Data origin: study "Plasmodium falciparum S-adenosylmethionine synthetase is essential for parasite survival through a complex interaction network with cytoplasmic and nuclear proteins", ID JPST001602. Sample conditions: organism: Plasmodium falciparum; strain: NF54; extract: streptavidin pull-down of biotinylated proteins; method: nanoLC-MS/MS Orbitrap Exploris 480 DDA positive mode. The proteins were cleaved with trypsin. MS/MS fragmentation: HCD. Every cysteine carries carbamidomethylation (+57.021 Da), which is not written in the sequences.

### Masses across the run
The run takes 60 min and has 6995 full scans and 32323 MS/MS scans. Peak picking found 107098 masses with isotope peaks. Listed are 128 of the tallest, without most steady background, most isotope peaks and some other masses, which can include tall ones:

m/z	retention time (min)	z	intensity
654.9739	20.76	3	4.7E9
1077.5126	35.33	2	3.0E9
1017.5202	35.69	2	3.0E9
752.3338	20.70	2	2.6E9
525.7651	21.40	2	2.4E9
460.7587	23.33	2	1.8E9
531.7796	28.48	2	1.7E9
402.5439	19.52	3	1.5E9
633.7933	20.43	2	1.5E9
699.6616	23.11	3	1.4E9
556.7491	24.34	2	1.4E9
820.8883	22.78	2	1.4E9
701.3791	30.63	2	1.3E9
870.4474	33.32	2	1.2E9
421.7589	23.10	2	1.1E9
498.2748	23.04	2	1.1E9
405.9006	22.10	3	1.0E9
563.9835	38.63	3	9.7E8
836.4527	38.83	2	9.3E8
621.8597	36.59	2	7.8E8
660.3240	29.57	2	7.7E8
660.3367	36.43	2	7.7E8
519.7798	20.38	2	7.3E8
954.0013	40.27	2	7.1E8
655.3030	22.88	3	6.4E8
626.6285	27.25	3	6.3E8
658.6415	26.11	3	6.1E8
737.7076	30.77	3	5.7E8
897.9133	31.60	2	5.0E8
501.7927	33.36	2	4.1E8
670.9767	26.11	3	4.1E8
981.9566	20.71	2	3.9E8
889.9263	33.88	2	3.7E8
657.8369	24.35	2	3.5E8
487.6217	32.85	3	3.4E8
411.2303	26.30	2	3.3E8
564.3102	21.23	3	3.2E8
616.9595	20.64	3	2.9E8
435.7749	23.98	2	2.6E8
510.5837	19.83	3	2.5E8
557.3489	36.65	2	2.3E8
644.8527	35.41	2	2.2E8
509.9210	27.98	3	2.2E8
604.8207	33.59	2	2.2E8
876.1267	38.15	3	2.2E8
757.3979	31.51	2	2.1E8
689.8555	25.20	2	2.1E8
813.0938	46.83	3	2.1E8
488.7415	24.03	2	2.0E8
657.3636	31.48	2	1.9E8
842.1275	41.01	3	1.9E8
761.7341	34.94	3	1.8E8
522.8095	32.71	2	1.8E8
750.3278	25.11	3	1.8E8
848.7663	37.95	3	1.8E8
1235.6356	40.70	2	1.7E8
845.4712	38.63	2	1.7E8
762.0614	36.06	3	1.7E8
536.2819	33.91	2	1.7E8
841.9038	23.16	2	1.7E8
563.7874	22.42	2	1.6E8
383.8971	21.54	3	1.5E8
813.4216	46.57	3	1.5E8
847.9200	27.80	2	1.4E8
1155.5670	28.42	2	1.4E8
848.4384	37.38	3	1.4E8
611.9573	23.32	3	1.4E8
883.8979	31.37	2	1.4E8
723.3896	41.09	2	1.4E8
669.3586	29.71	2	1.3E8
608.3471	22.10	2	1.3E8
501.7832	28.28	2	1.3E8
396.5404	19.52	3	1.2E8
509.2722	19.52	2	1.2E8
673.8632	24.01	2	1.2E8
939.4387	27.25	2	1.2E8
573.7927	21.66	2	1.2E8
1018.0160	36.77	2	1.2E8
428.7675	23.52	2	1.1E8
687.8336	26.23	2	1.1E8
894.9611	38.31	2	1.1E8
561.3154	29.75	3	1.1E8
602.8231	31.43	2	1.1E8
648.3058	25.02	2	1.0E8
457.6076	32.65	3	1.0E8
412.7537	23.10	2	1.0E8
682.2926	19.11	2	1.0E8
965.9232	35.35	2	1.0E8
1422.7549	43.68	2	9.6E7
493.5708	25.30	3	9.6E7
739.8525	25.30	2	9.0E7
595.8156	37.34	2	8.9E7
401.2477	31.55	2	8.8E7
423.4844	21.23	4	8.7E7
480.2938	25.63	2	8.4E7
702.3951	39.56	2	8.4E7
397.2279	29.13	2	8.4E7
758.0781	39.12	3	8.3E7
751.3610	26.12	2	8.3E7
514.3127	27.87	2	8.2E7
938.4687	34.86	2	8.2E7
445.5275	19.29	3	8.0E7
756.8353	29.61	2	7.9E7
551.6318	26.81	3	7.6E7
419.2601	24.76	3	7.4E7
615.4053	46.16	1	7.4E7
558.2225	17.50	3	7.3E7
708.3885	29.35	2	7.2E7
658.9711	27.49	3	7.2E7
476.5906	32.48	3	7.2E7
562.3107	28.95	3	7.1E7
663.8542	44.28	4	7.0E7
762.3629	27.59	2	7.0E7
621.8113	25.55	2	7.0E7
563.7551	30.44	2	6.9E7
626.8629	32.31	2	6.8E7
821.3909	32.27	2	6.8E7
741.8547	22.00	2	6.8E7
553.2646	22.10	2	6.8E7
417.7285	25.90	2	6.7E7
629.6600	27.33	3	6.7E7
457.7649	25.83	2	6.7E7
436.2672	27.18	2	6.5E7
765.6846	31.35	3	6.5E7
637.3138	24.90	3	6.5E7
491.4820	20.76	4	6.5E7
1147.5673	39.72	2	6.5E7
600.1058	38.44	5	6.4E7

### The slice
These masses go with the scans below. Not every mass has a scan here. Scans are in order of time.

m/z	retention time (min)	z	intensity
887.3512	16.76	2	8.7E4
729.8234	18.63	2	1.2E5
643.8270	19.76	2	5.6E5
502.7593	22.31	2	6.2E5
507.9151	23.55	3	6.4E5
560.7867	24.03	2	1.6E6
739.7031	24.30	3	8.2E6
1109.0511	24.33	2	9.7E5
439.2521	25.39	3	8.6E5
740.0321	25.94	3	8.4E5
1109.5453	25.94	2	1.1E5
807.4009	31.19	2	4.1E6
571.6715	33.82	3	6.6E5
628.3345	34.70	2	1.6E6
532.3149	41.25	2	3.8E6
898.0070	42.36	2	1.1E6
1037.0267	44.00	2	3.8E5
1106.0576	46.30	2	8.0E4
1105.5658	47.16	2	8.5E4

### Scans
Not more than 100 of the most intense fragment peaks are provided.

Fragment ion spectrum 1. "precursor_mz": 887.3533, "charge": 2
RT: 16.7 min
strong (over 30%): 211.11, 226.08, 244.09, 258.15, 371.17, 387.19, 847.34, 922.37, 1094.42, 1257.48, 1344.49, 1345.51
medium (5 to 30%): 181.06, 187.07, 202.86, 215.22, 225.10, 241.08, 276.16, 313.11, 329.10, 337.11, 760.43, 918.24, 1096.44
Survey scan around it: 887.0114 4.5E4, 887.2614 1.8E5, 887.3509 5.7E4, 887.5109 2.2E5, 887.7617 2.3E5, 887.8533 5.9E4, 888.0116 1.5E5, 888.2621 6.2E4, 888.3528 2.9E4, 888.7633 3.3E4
Best candidate: GEGSVSYGDNNMCNNR
Chance of being right: 0.90
Fragment matches: 187.07 is b2, 226.08 is b3-H2O, 244.09 is b3, 313.11 is b4-H2O, 922.37 is y7, 1094.42 is y9, 1257.48 is y10, 1344.49 is y11

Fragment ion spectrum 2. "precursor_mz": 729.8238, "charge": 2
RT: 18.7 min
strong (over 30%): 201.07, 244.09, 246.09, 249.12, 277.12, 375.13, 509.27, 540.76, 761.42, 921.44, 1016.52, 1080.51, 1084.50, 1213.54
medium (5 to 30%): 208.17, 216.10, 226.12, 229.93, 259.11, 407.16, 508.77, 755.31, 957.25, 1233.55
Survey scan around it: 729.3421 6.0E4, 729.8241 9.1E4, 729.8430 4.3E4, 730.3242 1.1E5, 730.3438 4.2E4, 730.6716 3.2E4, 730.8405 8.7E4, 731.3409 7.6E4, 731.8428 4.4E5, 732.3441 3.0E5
Best candidate: MNEYCTNNSVVK
Chance of being right: 0.90
Fragment matches: 246.09 is b2, 375.13 is b3, 407.16 is int(NEY), 761.42 is y7, 921.44 is y8, 1084.50 is y9, 1213.54 is y10

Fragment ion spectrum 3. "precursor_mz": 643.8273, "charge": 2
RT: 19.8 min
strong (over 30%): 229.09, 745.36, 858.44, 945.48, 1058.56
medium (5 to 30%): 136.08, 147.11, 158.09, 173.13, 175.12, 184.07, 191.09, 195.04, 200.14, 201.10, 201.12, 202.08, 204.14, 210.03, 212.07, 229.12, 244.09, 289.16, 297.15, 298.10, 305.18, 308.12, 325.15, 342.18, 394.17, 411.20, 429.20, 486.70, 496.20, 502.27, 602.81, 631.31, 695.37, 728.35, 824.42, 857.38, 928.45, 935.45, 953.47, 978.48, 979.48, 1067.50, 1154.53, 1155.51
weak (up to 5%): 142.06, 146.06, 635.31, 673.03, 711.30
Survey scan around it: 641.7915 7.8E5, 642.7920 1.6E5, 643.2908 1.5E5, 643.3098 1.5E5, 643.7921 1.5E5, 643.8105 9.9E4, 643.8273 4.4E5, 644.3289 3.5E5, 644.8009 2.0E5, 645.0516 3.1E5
Best candidate: NNLSINENVNR
Chance of being right: 0.99
Fragment matches: 158.09 is y1-NH3, 173.13 is int(LS-CO), 175.12 is y1, 201.10 is a2, 201.12 is int(LS), 212.07 is b2-NH3, 229.09 is b2, 244.09 is int(NE), 289.16 is y2, 325.15 is b3-NH3, 342.18 is b3, 411.20 is b4-H2O, 502.27 is y4, 631.31 is y5, 635.31 is precursor-NH3++, 745.36 is y6, 858.44 is y7, 928.45 is y8-NH3, 945.48 is y8, 1058.56 is y9

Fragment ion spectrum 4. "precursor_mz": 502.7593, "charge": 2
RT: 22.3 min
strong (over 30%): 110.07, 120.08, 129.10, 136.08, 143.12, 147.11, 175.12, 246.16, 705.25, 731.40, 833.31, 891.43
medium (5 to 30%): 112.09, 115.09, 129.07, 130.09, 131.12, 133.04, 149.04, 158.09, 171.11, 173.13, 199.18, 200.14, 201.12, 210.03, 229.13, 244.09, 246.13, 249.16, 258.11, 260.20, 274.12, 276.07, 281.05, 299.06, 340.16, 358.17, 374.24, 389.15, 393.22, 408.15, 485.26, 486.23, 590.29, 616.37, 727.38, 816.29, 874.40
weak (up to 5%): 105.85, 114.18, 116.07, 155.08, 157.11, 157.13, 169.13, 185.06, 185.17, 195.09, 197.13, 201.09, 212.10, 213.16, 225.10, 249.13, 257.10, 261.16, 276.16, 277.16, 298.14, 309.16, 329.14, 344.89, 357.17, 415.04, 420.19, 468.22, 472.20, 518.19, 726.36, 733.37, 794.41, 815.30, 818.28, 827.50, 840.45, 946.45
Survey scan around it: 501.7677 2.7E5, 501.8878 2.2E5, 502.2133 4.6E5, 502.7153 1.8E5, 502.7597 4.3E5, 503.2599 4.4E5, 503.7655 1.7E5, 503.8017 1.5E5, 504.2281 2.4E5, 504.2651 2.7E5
Best candidate: ICDLENIK
Chance of being right: 0.99
Fragment matches: 129.10 is y1-H2O, 130.09 is y1-NH3, 133.04 is Imm-C(cam), 147.11 is y1, 246.13 is a2, 260.20 is y2, 274.12 is b2, 374.24 is y3, 389.15 is b3, 616.37 is y5, 731.40 is y6, 874.40 is y7-NH3, 891.43 is y7

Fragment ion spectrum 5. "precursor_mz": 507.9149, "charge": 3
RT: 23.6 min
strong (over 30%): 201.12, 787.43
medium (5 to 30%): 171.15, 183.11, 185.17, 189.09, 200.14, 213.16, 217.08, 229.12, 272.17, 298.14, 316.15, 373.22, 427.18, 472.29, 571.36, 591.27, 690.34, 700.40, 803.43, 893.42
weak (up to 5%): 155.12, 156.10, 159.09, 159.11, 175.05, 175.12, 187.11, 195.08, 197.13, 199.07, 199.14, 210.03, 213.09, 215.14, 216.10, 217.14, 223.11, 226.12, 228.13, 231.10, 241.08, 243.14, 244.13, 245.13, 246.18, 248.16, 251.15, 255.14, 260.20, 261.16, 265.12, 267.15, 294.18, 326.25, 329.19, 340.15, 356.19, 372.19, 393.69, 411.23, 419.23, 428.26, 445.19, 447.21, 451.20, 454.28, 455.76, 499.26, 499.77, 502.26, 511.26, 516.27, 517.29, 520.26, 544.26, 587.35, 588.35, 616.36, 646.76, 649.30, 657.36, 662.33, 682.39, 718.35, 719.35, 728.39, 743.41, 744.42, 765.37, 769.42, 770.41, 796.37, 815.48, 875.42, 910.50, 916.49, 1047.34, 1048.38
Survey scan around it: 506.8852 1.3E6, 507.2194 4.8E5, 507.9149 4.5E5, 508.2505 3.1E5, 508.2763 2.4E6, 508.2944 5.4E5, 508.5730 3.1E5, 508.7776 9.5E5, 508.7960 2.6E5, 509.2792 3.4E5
Best candidate: EEELKPFEMQNK
Chance of being right: 0.90
Fragment matches: 231.10 is a2, 241.08 is b2-H2O, 244.13 is y2-NH3, 261.16 is y2, 316.15 is y5-H2O++, 372.19 is y3-NH3, 447.21 is y7++, 502.26 is y8-H2O++, 511.26 is y8++, 520.26 is y4, 649.30 is y5, 796.37 is y6, 875.42 is y7-H2O, 893.42 is y7
Probably mixed in: DISEVVTPR [z=2] - 175.12 is y1, 229.12 is b2, 272.17 is y2, 373.22 is y3, 445.19 is b4, 472.29 is y4, 544.26 is b5, 571.36 is y5, 700.40 is y6, 787.43 is y7

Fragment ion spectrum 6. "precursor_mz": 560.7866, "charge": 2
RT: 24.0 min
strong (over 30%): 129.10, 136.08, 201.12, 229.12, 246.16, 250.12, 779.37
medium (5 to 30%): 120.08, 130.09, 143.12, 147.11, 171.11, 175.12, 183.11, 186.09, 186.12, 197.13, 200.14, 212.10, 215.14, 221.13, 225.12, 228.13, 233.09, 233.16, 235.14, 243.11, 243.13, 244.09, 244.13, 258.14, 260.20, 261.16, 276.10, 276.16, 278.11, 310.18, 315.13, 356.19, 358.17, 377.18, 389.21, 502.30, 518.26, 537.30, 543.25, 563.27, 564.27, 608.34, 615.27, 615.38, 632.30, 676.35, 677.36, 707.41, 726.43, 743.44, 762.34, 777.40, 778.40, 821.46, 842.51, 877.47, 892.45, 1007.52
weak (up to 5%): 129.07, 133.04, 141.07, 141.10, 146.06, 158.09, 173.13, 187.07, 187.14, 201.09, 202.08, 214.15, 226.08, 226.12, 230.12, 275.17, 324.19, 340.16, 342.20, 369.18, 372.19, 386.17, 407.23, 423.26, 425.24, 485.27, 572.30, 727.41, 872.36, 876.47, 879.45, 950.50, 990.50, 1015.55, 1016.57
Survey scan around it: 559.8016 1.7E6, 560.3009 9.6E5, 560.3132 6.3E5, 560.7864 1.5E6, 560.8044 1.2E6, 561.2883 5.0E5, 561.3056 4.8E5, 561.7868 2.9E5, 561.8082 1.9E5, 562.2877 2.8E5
Best candidate: DIIFNENQK
Chance of being right: 0.99
Fragment matches: 120.08 is Imm-F, 129.10 is y1-H2O, 130.09 is y1-NH3, 147.11 is y1, 201.12 is a2, 229.12 is b2, 258.14 is y2-NH3, 275.17 is y2, 324.19 is b3-H2O, 342.20 is b3, 372.19 is y3-NH3, 389.21 is y3, 518.26 is y4, 615.27 is y5-NH3, 632.30 is y5, 762.34 is y6-NH3, 779.37 is y6, 892.45 is y7
Probably mixed in: NYVQINQLK [z=2] - 260.20 is y2, 278.11 is b2, 377.18 is b3, 502.30 is y4, 615.38 is y5, 743.44 is y6, 842.51 is y7

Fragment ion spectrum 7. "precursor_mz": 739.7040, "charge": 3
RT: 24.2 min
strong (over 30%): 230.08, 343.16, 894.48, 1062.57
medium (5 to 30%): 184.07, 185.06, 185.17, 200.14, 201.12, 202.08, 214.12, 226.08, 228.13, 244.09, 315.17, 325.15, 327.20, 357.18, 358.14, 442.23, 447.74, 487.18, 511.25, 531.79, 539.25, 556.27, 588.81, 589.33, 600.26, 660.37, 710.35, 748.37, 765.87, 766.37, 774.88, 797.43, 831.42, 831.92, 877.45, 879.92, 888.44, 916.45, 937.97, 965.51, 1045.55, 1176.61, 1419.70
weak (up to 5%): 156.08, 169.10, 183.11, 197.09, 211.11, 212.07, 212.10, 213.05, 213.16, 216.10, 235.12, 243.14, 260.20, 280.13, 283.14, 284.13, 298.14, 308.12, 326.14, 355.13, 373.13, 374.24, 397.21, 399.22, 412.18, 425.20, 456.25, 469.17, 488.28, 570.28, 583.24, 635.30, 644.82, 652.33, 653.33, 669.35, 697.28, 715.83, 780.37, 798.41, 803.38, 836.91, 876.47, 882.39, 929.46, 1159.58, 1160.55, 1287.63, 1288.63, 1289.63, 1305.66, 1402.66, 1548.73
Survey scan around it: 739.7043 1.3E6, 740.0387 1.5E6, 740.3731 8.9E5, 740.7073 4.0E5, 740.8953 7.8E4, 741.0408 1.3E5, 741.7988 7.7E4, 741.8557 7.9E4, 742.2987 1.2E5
Best candidate: NDIVNIENENPAPHATNNIK
Chance of being right: 0.99
Fragment matches: 169.10 is int(PA), 185.17 is int(IV-CO), 200.14 is int(NI-CO), 202.08 is a2, 212.07 is b2-H2O, 212.10 is int(NP), 213.05 is b2-NH3, 213.16 is int(IV), 214.12 is int(VN), 216.10 is int(TN), 226.08 is int(EN-H2O), 228.13 is int(NI), 230.08 is b2, 235.12 is int(PH), 243.14 is int(IE), 244.09 is int(EN), 260.20 is y2, 283.14 is int(NPA), 315.17 is a3, 325.15 is b3-H2O, 326.14 is b3-NH3, 327.20 is int(IVN), 343.16 is b3, 355.13 is int(ENE-H2O), 357.18 is int(NIE), 358.14 is int(NEN), 373.13 is int(ENE), 374.24 is y3, 399.22 is y7++, 412.18 is int(ENPA), 425.20 is b4-NH3, 442.23 is b4, 447.74 is y8++, 456.25 is int(VNIE), 487.18 is int(ENEN), 488.28 is y4, 531.79 is y10++, 539.25 is b5-NH3, 556.27 is b5, 588.81 is y11++, 589.33 is y5, 635.30 is int(PHATNN), 644.82 is y12-NH3++, 652.33 is b6-NH3, 653.33 is y12++, 660.37 is y6, 669.35 is b6, 710.35 is y13++, 765.87 is y14-H2O++, 766.37 is y14-NH3++, 774.88 is y14++, 797.43 is y7, 798.41 is b7, 831.42 is y15++, 831.92 is y15++ 13C, 876.47 is y8-H2O, 877.45 is y8-NH3, 879.92 is y16-NH3++, 888.44 is y16++, 894.48 is y8, 929.46 is y17-NH3++, 937.97 is y17++, 965.51 is y9, 1045.55 is y10-NH3, 1062.57 is y10, 1159.58 is y11-NH3, 1176.61 is y11, 1287.63 is y12-H2O, 1288.63 is y12-NH3, 1289.63 is y12-NH3 13C, 1305.66 is y12, 1402.66 is b13-H2O, 1419.70 is y13, 1548.73 is y14

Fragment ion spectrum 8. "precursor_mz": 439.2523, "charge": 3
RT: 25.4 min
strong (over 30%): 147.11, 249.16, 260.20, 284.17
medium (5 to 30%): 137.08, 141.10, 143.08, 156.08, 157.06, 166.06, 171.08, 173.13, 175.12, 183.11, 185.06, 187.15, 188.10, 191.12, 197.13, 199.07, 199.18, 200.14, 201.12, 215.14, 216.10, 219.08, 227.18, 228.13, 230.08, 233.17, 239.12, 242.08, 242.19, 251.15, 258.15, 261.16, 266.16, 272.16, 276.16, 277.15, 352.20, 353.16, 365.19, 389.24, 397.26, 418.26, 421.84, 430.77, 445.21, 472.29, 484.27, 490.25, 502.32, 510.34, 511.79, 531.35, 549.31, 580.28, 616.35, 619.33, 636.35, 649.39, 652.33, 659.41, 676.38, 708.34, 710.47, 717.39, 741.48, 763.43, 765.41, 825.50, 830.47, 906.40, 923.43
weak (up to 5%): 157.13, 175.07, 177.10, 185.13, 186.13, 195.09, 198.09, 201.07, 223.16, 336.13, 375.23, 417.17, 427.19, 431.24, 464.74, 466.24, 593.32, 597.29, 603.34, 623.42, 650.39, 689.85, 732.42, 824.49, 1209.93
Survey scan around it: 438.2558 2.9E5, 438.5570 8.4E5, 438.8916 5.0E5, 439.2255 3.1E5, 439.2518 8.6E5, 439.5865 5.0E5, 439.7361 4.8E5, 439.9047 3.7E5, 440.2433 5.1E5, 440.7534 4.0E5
Best candidate: YINTNSLIIHK
Chance of being right: 0.99
Fragment matches: 147.11 is y1, 249.16 is a2, 266.16 is y2-H2O, 277.15 is b2, 284.17 is y2, 397.26 is y3, 417.17 is int(NTNS), 510.34 is y4, 511.79 is y9-NH3++, 623.42 is y5, 824.49 is y7

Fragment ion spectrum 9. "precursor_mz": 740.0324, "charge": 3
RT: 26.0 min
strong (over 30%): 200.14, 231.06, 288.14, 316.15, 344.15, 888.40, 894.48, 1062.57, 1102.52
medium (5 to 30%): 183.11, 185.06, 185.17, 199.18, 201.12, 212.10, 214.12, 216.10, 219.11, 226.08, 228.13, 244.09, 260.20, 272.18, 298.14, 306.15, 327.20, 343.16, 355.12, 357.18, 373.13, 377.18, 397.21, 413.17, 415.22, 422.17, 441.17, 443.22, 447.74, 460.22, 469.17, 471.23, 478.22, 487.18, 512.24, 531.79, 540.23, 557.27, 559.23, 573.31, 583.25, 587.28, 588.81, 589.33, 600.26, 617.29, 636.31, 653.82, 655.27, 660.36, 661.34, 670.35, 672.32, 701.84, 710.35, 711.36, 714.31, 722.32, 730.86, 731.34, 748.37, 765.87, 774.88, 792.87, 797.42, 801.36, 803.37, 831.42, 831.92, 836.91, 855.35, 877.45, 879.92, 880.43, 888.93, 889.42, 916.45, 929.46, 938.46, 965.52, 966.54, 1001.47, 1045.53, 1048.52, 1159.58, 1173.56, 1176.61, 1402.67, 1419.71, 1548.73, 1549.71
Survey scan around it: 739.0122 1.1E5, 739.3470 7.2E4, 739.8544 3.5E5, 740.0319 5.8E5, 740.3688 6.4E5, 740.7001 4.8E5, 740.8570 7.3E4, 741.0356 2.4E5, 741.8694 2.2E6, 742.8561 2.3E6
Relative to scan 7, this peptide measures about 0.99 Da heavier. Recurring here: scan 7's y10++, y11, y11++, y13, y13++, y14, y14++ and y15++. Moved by the same mass: scan 7's b2 to 231.06, b3 to 344.15, b4 to 443.22, b5 to 557.27, b6 to 670.35.
Best candidate: N[Deamidated]DIVNIENENPAPHATNNIK
Chance of being right: 0.95
Fragment matches: 200.14 is int(NI-CO), 212.10 is int(NP), 214.12 is int(VN), 216.10 is int(TN), 226.08 is int(EN-H2O), 228.13 is int(NI), 231.06 is b2, 244.09 is int(EN), 260.20 is y2, 316.15 is a3, 327.20 is int(IVN), 344.15 is b3, 357.18 is int(NIE), 443.22 is b4, 447.74 is y8++, 487.18 is int(ENEN), 531.79 is y10++, 540.23 is b5-NH3, 557.27 is b5, 588.81 is y11++, 589.33 is y5, 660.36 is y6, 670.35 is b6, 701.84 is y13-NH3++, 710.35 is y13++, 765.87 is y14-H2O++, 774.88 is y14++, 797.42 is y7, 831.42 is y15++, 831.92 is y15++ 13C, 877.45 is y8-NH3, 879.92 is y16-NH3++, 880.43 is y16-NH3++ 13C, 894.48 is y8, 929.46 is y17-NH3++, 965.52 is y9, 1045.53 is y10-NH3, 1062.57 is y10, 1159.58 is y11-NH3, 1176.61 is y11, 1402.67 is y13-NH3, 1419.71 is y13, 1548.73 is y14

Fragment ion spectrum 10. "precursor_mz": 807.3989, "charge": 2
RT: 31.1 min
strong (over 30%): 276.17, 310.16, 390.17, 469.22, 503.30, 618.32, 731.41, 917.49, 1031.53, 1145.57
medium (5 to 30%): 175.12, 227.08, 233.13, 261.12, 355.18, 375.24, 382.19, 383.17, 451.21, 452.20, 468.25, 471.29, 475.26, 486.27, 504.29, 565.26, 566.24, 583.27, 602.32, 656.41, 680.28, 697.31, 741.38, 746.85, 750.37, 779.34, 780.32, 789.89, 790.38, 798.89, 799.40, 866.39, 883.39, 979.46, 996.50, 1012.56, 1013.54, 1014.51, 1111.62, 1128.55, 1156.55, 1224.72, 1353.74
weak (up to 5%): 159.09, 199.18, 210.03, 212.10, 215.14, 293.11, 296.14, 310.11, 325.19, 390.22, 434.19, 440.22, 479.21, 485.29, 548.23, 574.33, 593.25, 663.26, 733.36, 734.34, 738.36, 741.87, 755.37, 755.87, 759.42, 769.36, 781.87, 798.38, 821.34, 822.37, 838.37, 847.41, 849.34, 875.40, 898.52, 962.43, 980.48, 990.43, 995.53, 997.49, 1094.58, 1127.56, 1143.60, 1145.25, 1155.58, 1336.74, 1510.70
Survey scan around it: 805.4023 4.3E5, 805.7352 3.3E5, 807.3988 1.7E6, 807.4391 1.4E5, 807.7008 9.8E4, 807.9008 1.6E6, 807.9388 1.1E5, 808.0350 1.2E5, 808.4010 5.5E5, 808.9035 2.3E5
Best candidate: NK[Biotin]NNWIDQVTR
Chance of being right: 0.90
Fragment matches: 159.09 is Imm-W, 175.12 is y1, 276.17 is y2, 375.24 is y3, 451.21 is b2-H2O, 452.20 is b2-NH3, 469.22 is b2, 485.29 is y4-H2O, 486.27 is y4-NH3, 565.26 is b3-H2O, 566.24 is b3-NH3, 583.27 is b3, 618.32 is y5, 680.28 is b4-NH3, 697.31 is b4, 731.41 is y6, 741.87 is y10-NH3++, 750.37 is y10++, 798.89 is precursor-NH3++, 883.39 is b5, 917.49 is y7, 1031.53 is y8, 1127.56 is y9-H2O, 1128.55 is y9-NH3, 1145.57 is y9

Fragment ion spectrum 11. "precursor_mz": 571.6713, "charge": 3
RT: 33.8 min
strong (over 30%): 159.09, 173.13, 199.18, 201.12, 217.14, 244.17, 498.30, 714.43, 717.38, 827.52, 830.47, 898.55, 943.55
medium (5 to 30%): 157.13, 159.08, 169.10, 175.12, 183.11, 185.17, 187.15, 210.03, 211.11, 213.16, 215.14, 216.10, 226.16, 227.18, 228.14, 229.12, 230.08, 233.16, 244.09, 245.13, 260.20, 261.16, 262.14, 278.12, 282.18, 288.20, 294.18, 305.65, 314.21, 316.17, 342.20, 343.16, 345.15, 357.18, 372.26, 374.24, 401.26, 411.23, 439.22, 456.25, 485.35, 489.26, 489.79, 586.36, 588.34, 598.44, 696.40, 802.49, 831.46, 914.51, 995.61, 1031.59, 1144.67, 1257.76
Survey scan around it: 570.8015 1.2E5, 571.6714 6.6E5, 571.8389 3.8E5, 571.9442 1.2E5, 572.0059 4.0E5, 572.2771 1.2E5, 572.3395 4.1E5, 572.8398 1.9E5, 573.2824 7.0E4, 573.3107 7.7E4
Best candidate: INEVILDNGFIIKPK
Chance of being right: 0.90
Fragment matches: 211.11 is b2-NH3, 226.16 is y2-H2O, 228.14 is b2, 244.17 is y2, 357.18 is b3, 372.26 is y3, 439.22 is b4-NH3, 456.25 is b4, 485.35 is y4, 1031.59 is y9, 1144.67 is y10, 1257.76 is y11
Probably mixed in: FPAIQNLALR [z=2] - 175.12 is y1, 245.13 is b2, 288.20 is y2, 316.17 is b3, 586.36 is y5, 714.43 is y6, 827.52 is y7, 898.55 is y8, 995.61 is y9

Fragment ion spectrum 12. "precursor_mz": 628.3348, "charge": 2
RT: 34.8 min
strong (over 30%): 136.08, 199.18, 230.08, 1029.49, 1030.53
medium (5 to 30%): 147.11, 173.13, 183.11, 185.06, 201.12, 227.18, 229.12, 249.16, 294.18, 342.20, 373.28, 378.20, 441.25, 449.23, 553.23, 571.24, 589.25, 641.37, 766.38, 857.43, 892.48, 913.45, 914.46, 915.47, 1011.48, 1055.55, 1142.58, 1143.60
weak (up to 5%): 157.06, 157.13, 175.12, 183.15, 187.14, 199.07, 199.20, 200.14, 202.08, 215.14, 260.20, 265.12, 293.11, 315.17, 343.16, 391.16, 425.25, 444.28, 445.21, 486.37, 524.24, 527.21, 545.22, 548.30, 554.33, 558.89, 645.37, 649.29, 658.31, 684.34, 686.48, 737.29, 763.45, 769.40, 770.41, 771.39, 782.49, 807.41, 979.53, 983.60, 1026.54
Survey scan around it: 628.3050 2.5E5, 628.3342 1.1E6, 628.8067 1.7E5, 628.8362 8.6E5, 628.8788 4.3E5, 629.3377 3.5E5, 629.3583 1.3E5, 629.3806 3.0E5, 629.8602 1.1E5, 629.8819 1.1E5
Best candidate: ILDGSESLFFK
Chance of being right: 0.99
Fragment matches: 147.11 is y1, 173.13 is int(SL-CO), 183.11 is int(SL-H2O), 199.18 is a2, 201.12 is int(SL), 227.18 is b2, 229.12 is int(LD), 294.18 is y2, 342.20 is b3, 441.25 is y3, 554.33 is y4, 641.37 is y5, 770.41 is y6, 857.43 is y7, 914.46 is y8, 1011.48 is y9-H2O, 1029.49 is y9, 1142.58 is y10
Probably mixed in: IIDNDSLILLK [z=2] - 260.20 is y2, 373.28 is y3, 486.37 is y4, 658.31 is b6, 686.48 is y6, 771.39 is b7

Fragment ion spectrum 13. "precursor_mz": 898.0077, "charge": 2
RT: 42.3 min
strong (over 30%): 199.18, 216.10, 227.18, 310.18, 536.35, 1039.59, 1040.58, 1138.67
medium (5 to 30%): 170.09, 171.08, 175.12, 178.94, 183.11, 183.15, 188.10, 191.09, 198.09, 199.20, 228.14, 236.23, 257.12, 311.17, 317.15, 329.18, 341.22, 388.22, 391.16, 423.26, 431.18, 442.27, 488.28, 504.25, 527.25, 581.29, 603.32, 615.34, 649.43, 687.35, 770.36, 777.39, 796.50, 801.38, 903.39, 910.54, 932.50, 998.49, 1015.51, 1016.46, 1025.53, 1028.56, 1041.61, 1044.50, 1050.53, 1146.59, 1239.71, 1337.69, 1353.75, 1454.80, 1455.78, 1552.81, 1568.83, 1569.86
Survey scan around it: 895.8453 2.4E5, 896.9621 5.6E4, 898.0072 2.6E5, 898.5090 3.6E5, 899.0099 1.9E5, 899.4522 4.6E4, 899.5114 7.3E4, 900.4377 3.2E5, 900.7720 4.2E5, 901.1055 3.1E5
Best candidate: ILNTNTVENFILLYK
Chance of being right: 0.99
Fragment matches: 188.10 is int(NT-CO), 198.09 is int(NT-H2O), 199.18 is a2, 216.10 is int(NT), 227.18 is b2, 228.14 is int(LN), 310.18 is y2, 317.15 is int(TNT), 329.18 is int(LNT), 341.22 is b3, 391.16 is int(ENF), 423.26 is y3, 442.27 is b4, 504.25 is int(ENFI), 536.35 is y4, 649.43 is y5, 796.50 is y6, 910.54 is y7, 1039.59 is y8, 1138.67 is y9, 1146.59 is b10, 1239.71 is y10, 1353.75 is y11, 1454.80 is y12, 1568.83 is y13

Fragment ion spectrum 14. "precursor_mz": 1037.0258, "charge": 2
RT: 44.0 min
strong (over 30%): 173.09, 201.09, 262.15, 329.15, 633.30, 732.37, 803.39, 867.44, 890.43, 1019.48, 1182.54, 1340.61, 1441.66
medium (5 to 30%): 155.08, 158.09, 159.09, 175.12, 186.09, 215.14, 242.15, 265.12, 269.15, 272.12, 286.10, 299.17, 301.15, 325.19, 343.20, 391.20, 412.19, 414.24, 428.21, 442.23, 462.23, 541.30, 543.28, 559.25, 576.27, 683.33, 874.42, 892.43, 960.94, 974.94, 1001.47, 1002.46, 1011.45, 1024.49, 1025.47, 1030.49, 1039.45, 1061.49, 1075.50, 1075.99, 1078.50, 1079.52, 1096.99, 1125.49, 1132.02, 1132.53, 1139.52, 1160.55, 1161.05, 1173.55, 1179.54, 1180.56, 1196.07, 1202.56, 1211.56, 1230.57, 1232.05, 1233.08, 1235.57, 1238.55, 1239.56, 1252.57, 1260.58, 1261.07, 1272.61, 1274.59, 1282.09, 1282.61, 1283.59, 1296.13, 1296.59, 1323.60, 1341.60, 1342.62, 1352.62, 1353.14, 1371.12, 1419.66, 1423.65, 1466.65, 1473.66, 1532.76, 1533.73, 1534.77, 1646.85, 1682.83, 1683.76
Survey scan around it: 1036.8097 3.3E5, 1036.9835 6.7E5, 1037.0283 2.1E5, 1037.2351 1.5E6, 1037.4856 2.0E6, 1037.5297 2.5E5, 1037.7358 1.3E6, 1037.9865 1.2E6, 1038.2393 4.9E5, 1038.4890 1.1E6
Best candidate: NALEILFNQYPGFYEVR
Chance of being right: 0.90
Fragment matches: 158.09 is a2, 175.12 is y1, 186.09 is b2, 299.17 is b3, 428.21 is b4, 541.30 is b5, 867.44 is y7, 1030.49 is y8, 1272.61 is y10, 1419.66 is y11, 1532.76 is y12

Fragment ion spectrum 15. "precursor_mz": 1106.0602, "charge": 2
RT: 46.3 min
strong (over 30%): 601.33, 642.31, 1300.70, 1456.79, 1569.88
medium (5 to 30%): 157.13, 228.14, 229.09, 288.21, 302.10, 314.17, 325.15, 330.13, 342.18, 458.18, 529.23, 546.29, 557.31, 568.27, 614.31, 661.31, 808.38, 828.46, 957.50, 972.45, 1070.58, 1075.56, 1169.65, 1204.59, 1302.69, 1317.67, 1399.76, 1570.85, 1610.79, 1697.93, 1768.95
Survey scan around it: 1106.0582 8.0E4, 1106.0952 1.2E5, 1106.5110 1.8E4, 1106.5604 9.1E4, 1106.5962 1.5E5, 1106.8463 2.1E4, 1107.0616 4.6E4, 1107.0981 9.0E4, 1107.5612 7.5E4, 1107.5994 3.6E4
Best candidate: INNLFEYIEGPLFN[Deamidated]GLNDK
Chance of being right: 0.90
Fragment matches: 228.14 is b2, 325.15 is b3-NH3, 342.18 is b3, 546.29 is y5, 661.31 is y6, 808.38 is y7, 1075.56 is y10, 1204.59 is y11, 1317.67 is y12

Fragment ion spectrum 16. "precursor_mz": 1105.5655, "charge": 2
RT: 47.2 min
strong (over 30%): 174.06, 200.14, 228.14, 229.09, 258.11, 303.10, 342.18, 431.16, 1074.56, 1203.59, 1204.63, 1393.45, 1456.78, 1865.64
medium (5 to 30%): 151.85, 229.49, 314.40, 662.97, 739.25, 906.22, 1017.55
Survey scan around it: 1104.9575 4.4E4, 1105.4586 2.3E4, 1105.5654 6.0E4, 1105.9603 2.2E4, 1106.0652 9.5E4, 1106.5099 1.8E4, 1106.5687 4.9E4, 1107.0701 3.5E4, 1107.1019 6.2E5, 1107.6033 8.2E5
Compared with scan 15, the neutral mass is about 0.99 Da lighter. Recurring here: that scan's b2 and b3. Moved by the same mass: that scan's y10 to 1074.56, y11 to 1203.59.
Best candidate: INNLFEYIEGPLFNGLNDK
Chance of being right: 0.90
Fragment matches: 200.14 is a2, 228.14 is b2, 229.09 is int(NN), 342.18 is b3, 1017.55 is y9, 1074.56 is y10, 1203.59 is y11

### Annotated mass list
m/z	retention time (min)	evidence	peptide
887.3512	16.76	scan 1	GEGSVSYGDNNMCNNR
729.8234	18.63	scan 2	MNEYCTNNSVVK
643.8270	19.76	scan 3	NNLSINENVNR
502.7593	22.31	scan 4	ICDLENIK
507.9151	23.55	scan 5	EEELKPFEMQNK
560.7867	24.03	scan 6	DIIFNENQK
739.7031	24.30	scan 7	NDIVNIENENPAPHATNNIK
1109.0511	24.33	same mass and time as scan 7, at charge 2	NDIVNIENENPAPHATNNIK
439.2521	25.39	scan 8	YINTNSLIIHK
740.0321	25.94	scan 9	N[Deamidated]DIVNIENENPAPHATNNIK
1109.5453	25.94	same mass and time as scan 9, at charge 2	N[Deamidated]DIVNIENENPAPHATNNIK
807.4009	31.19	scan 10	NK[Biotin]NNWIDQVTR
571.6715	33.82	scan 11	INEVILDNGFIIKPK
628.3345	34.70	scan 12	ILDGSESLFFK
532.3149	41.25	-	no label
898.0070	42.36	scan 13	ILNTNTVENFILLYK
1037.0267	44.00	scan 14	NALEILFNQYPGFYEVR
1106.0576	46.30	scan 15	INNLFEYIEGPLFN[Deamidated]GLNDK
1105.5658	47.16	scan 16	INNLFEYIEGPLFNGLNDK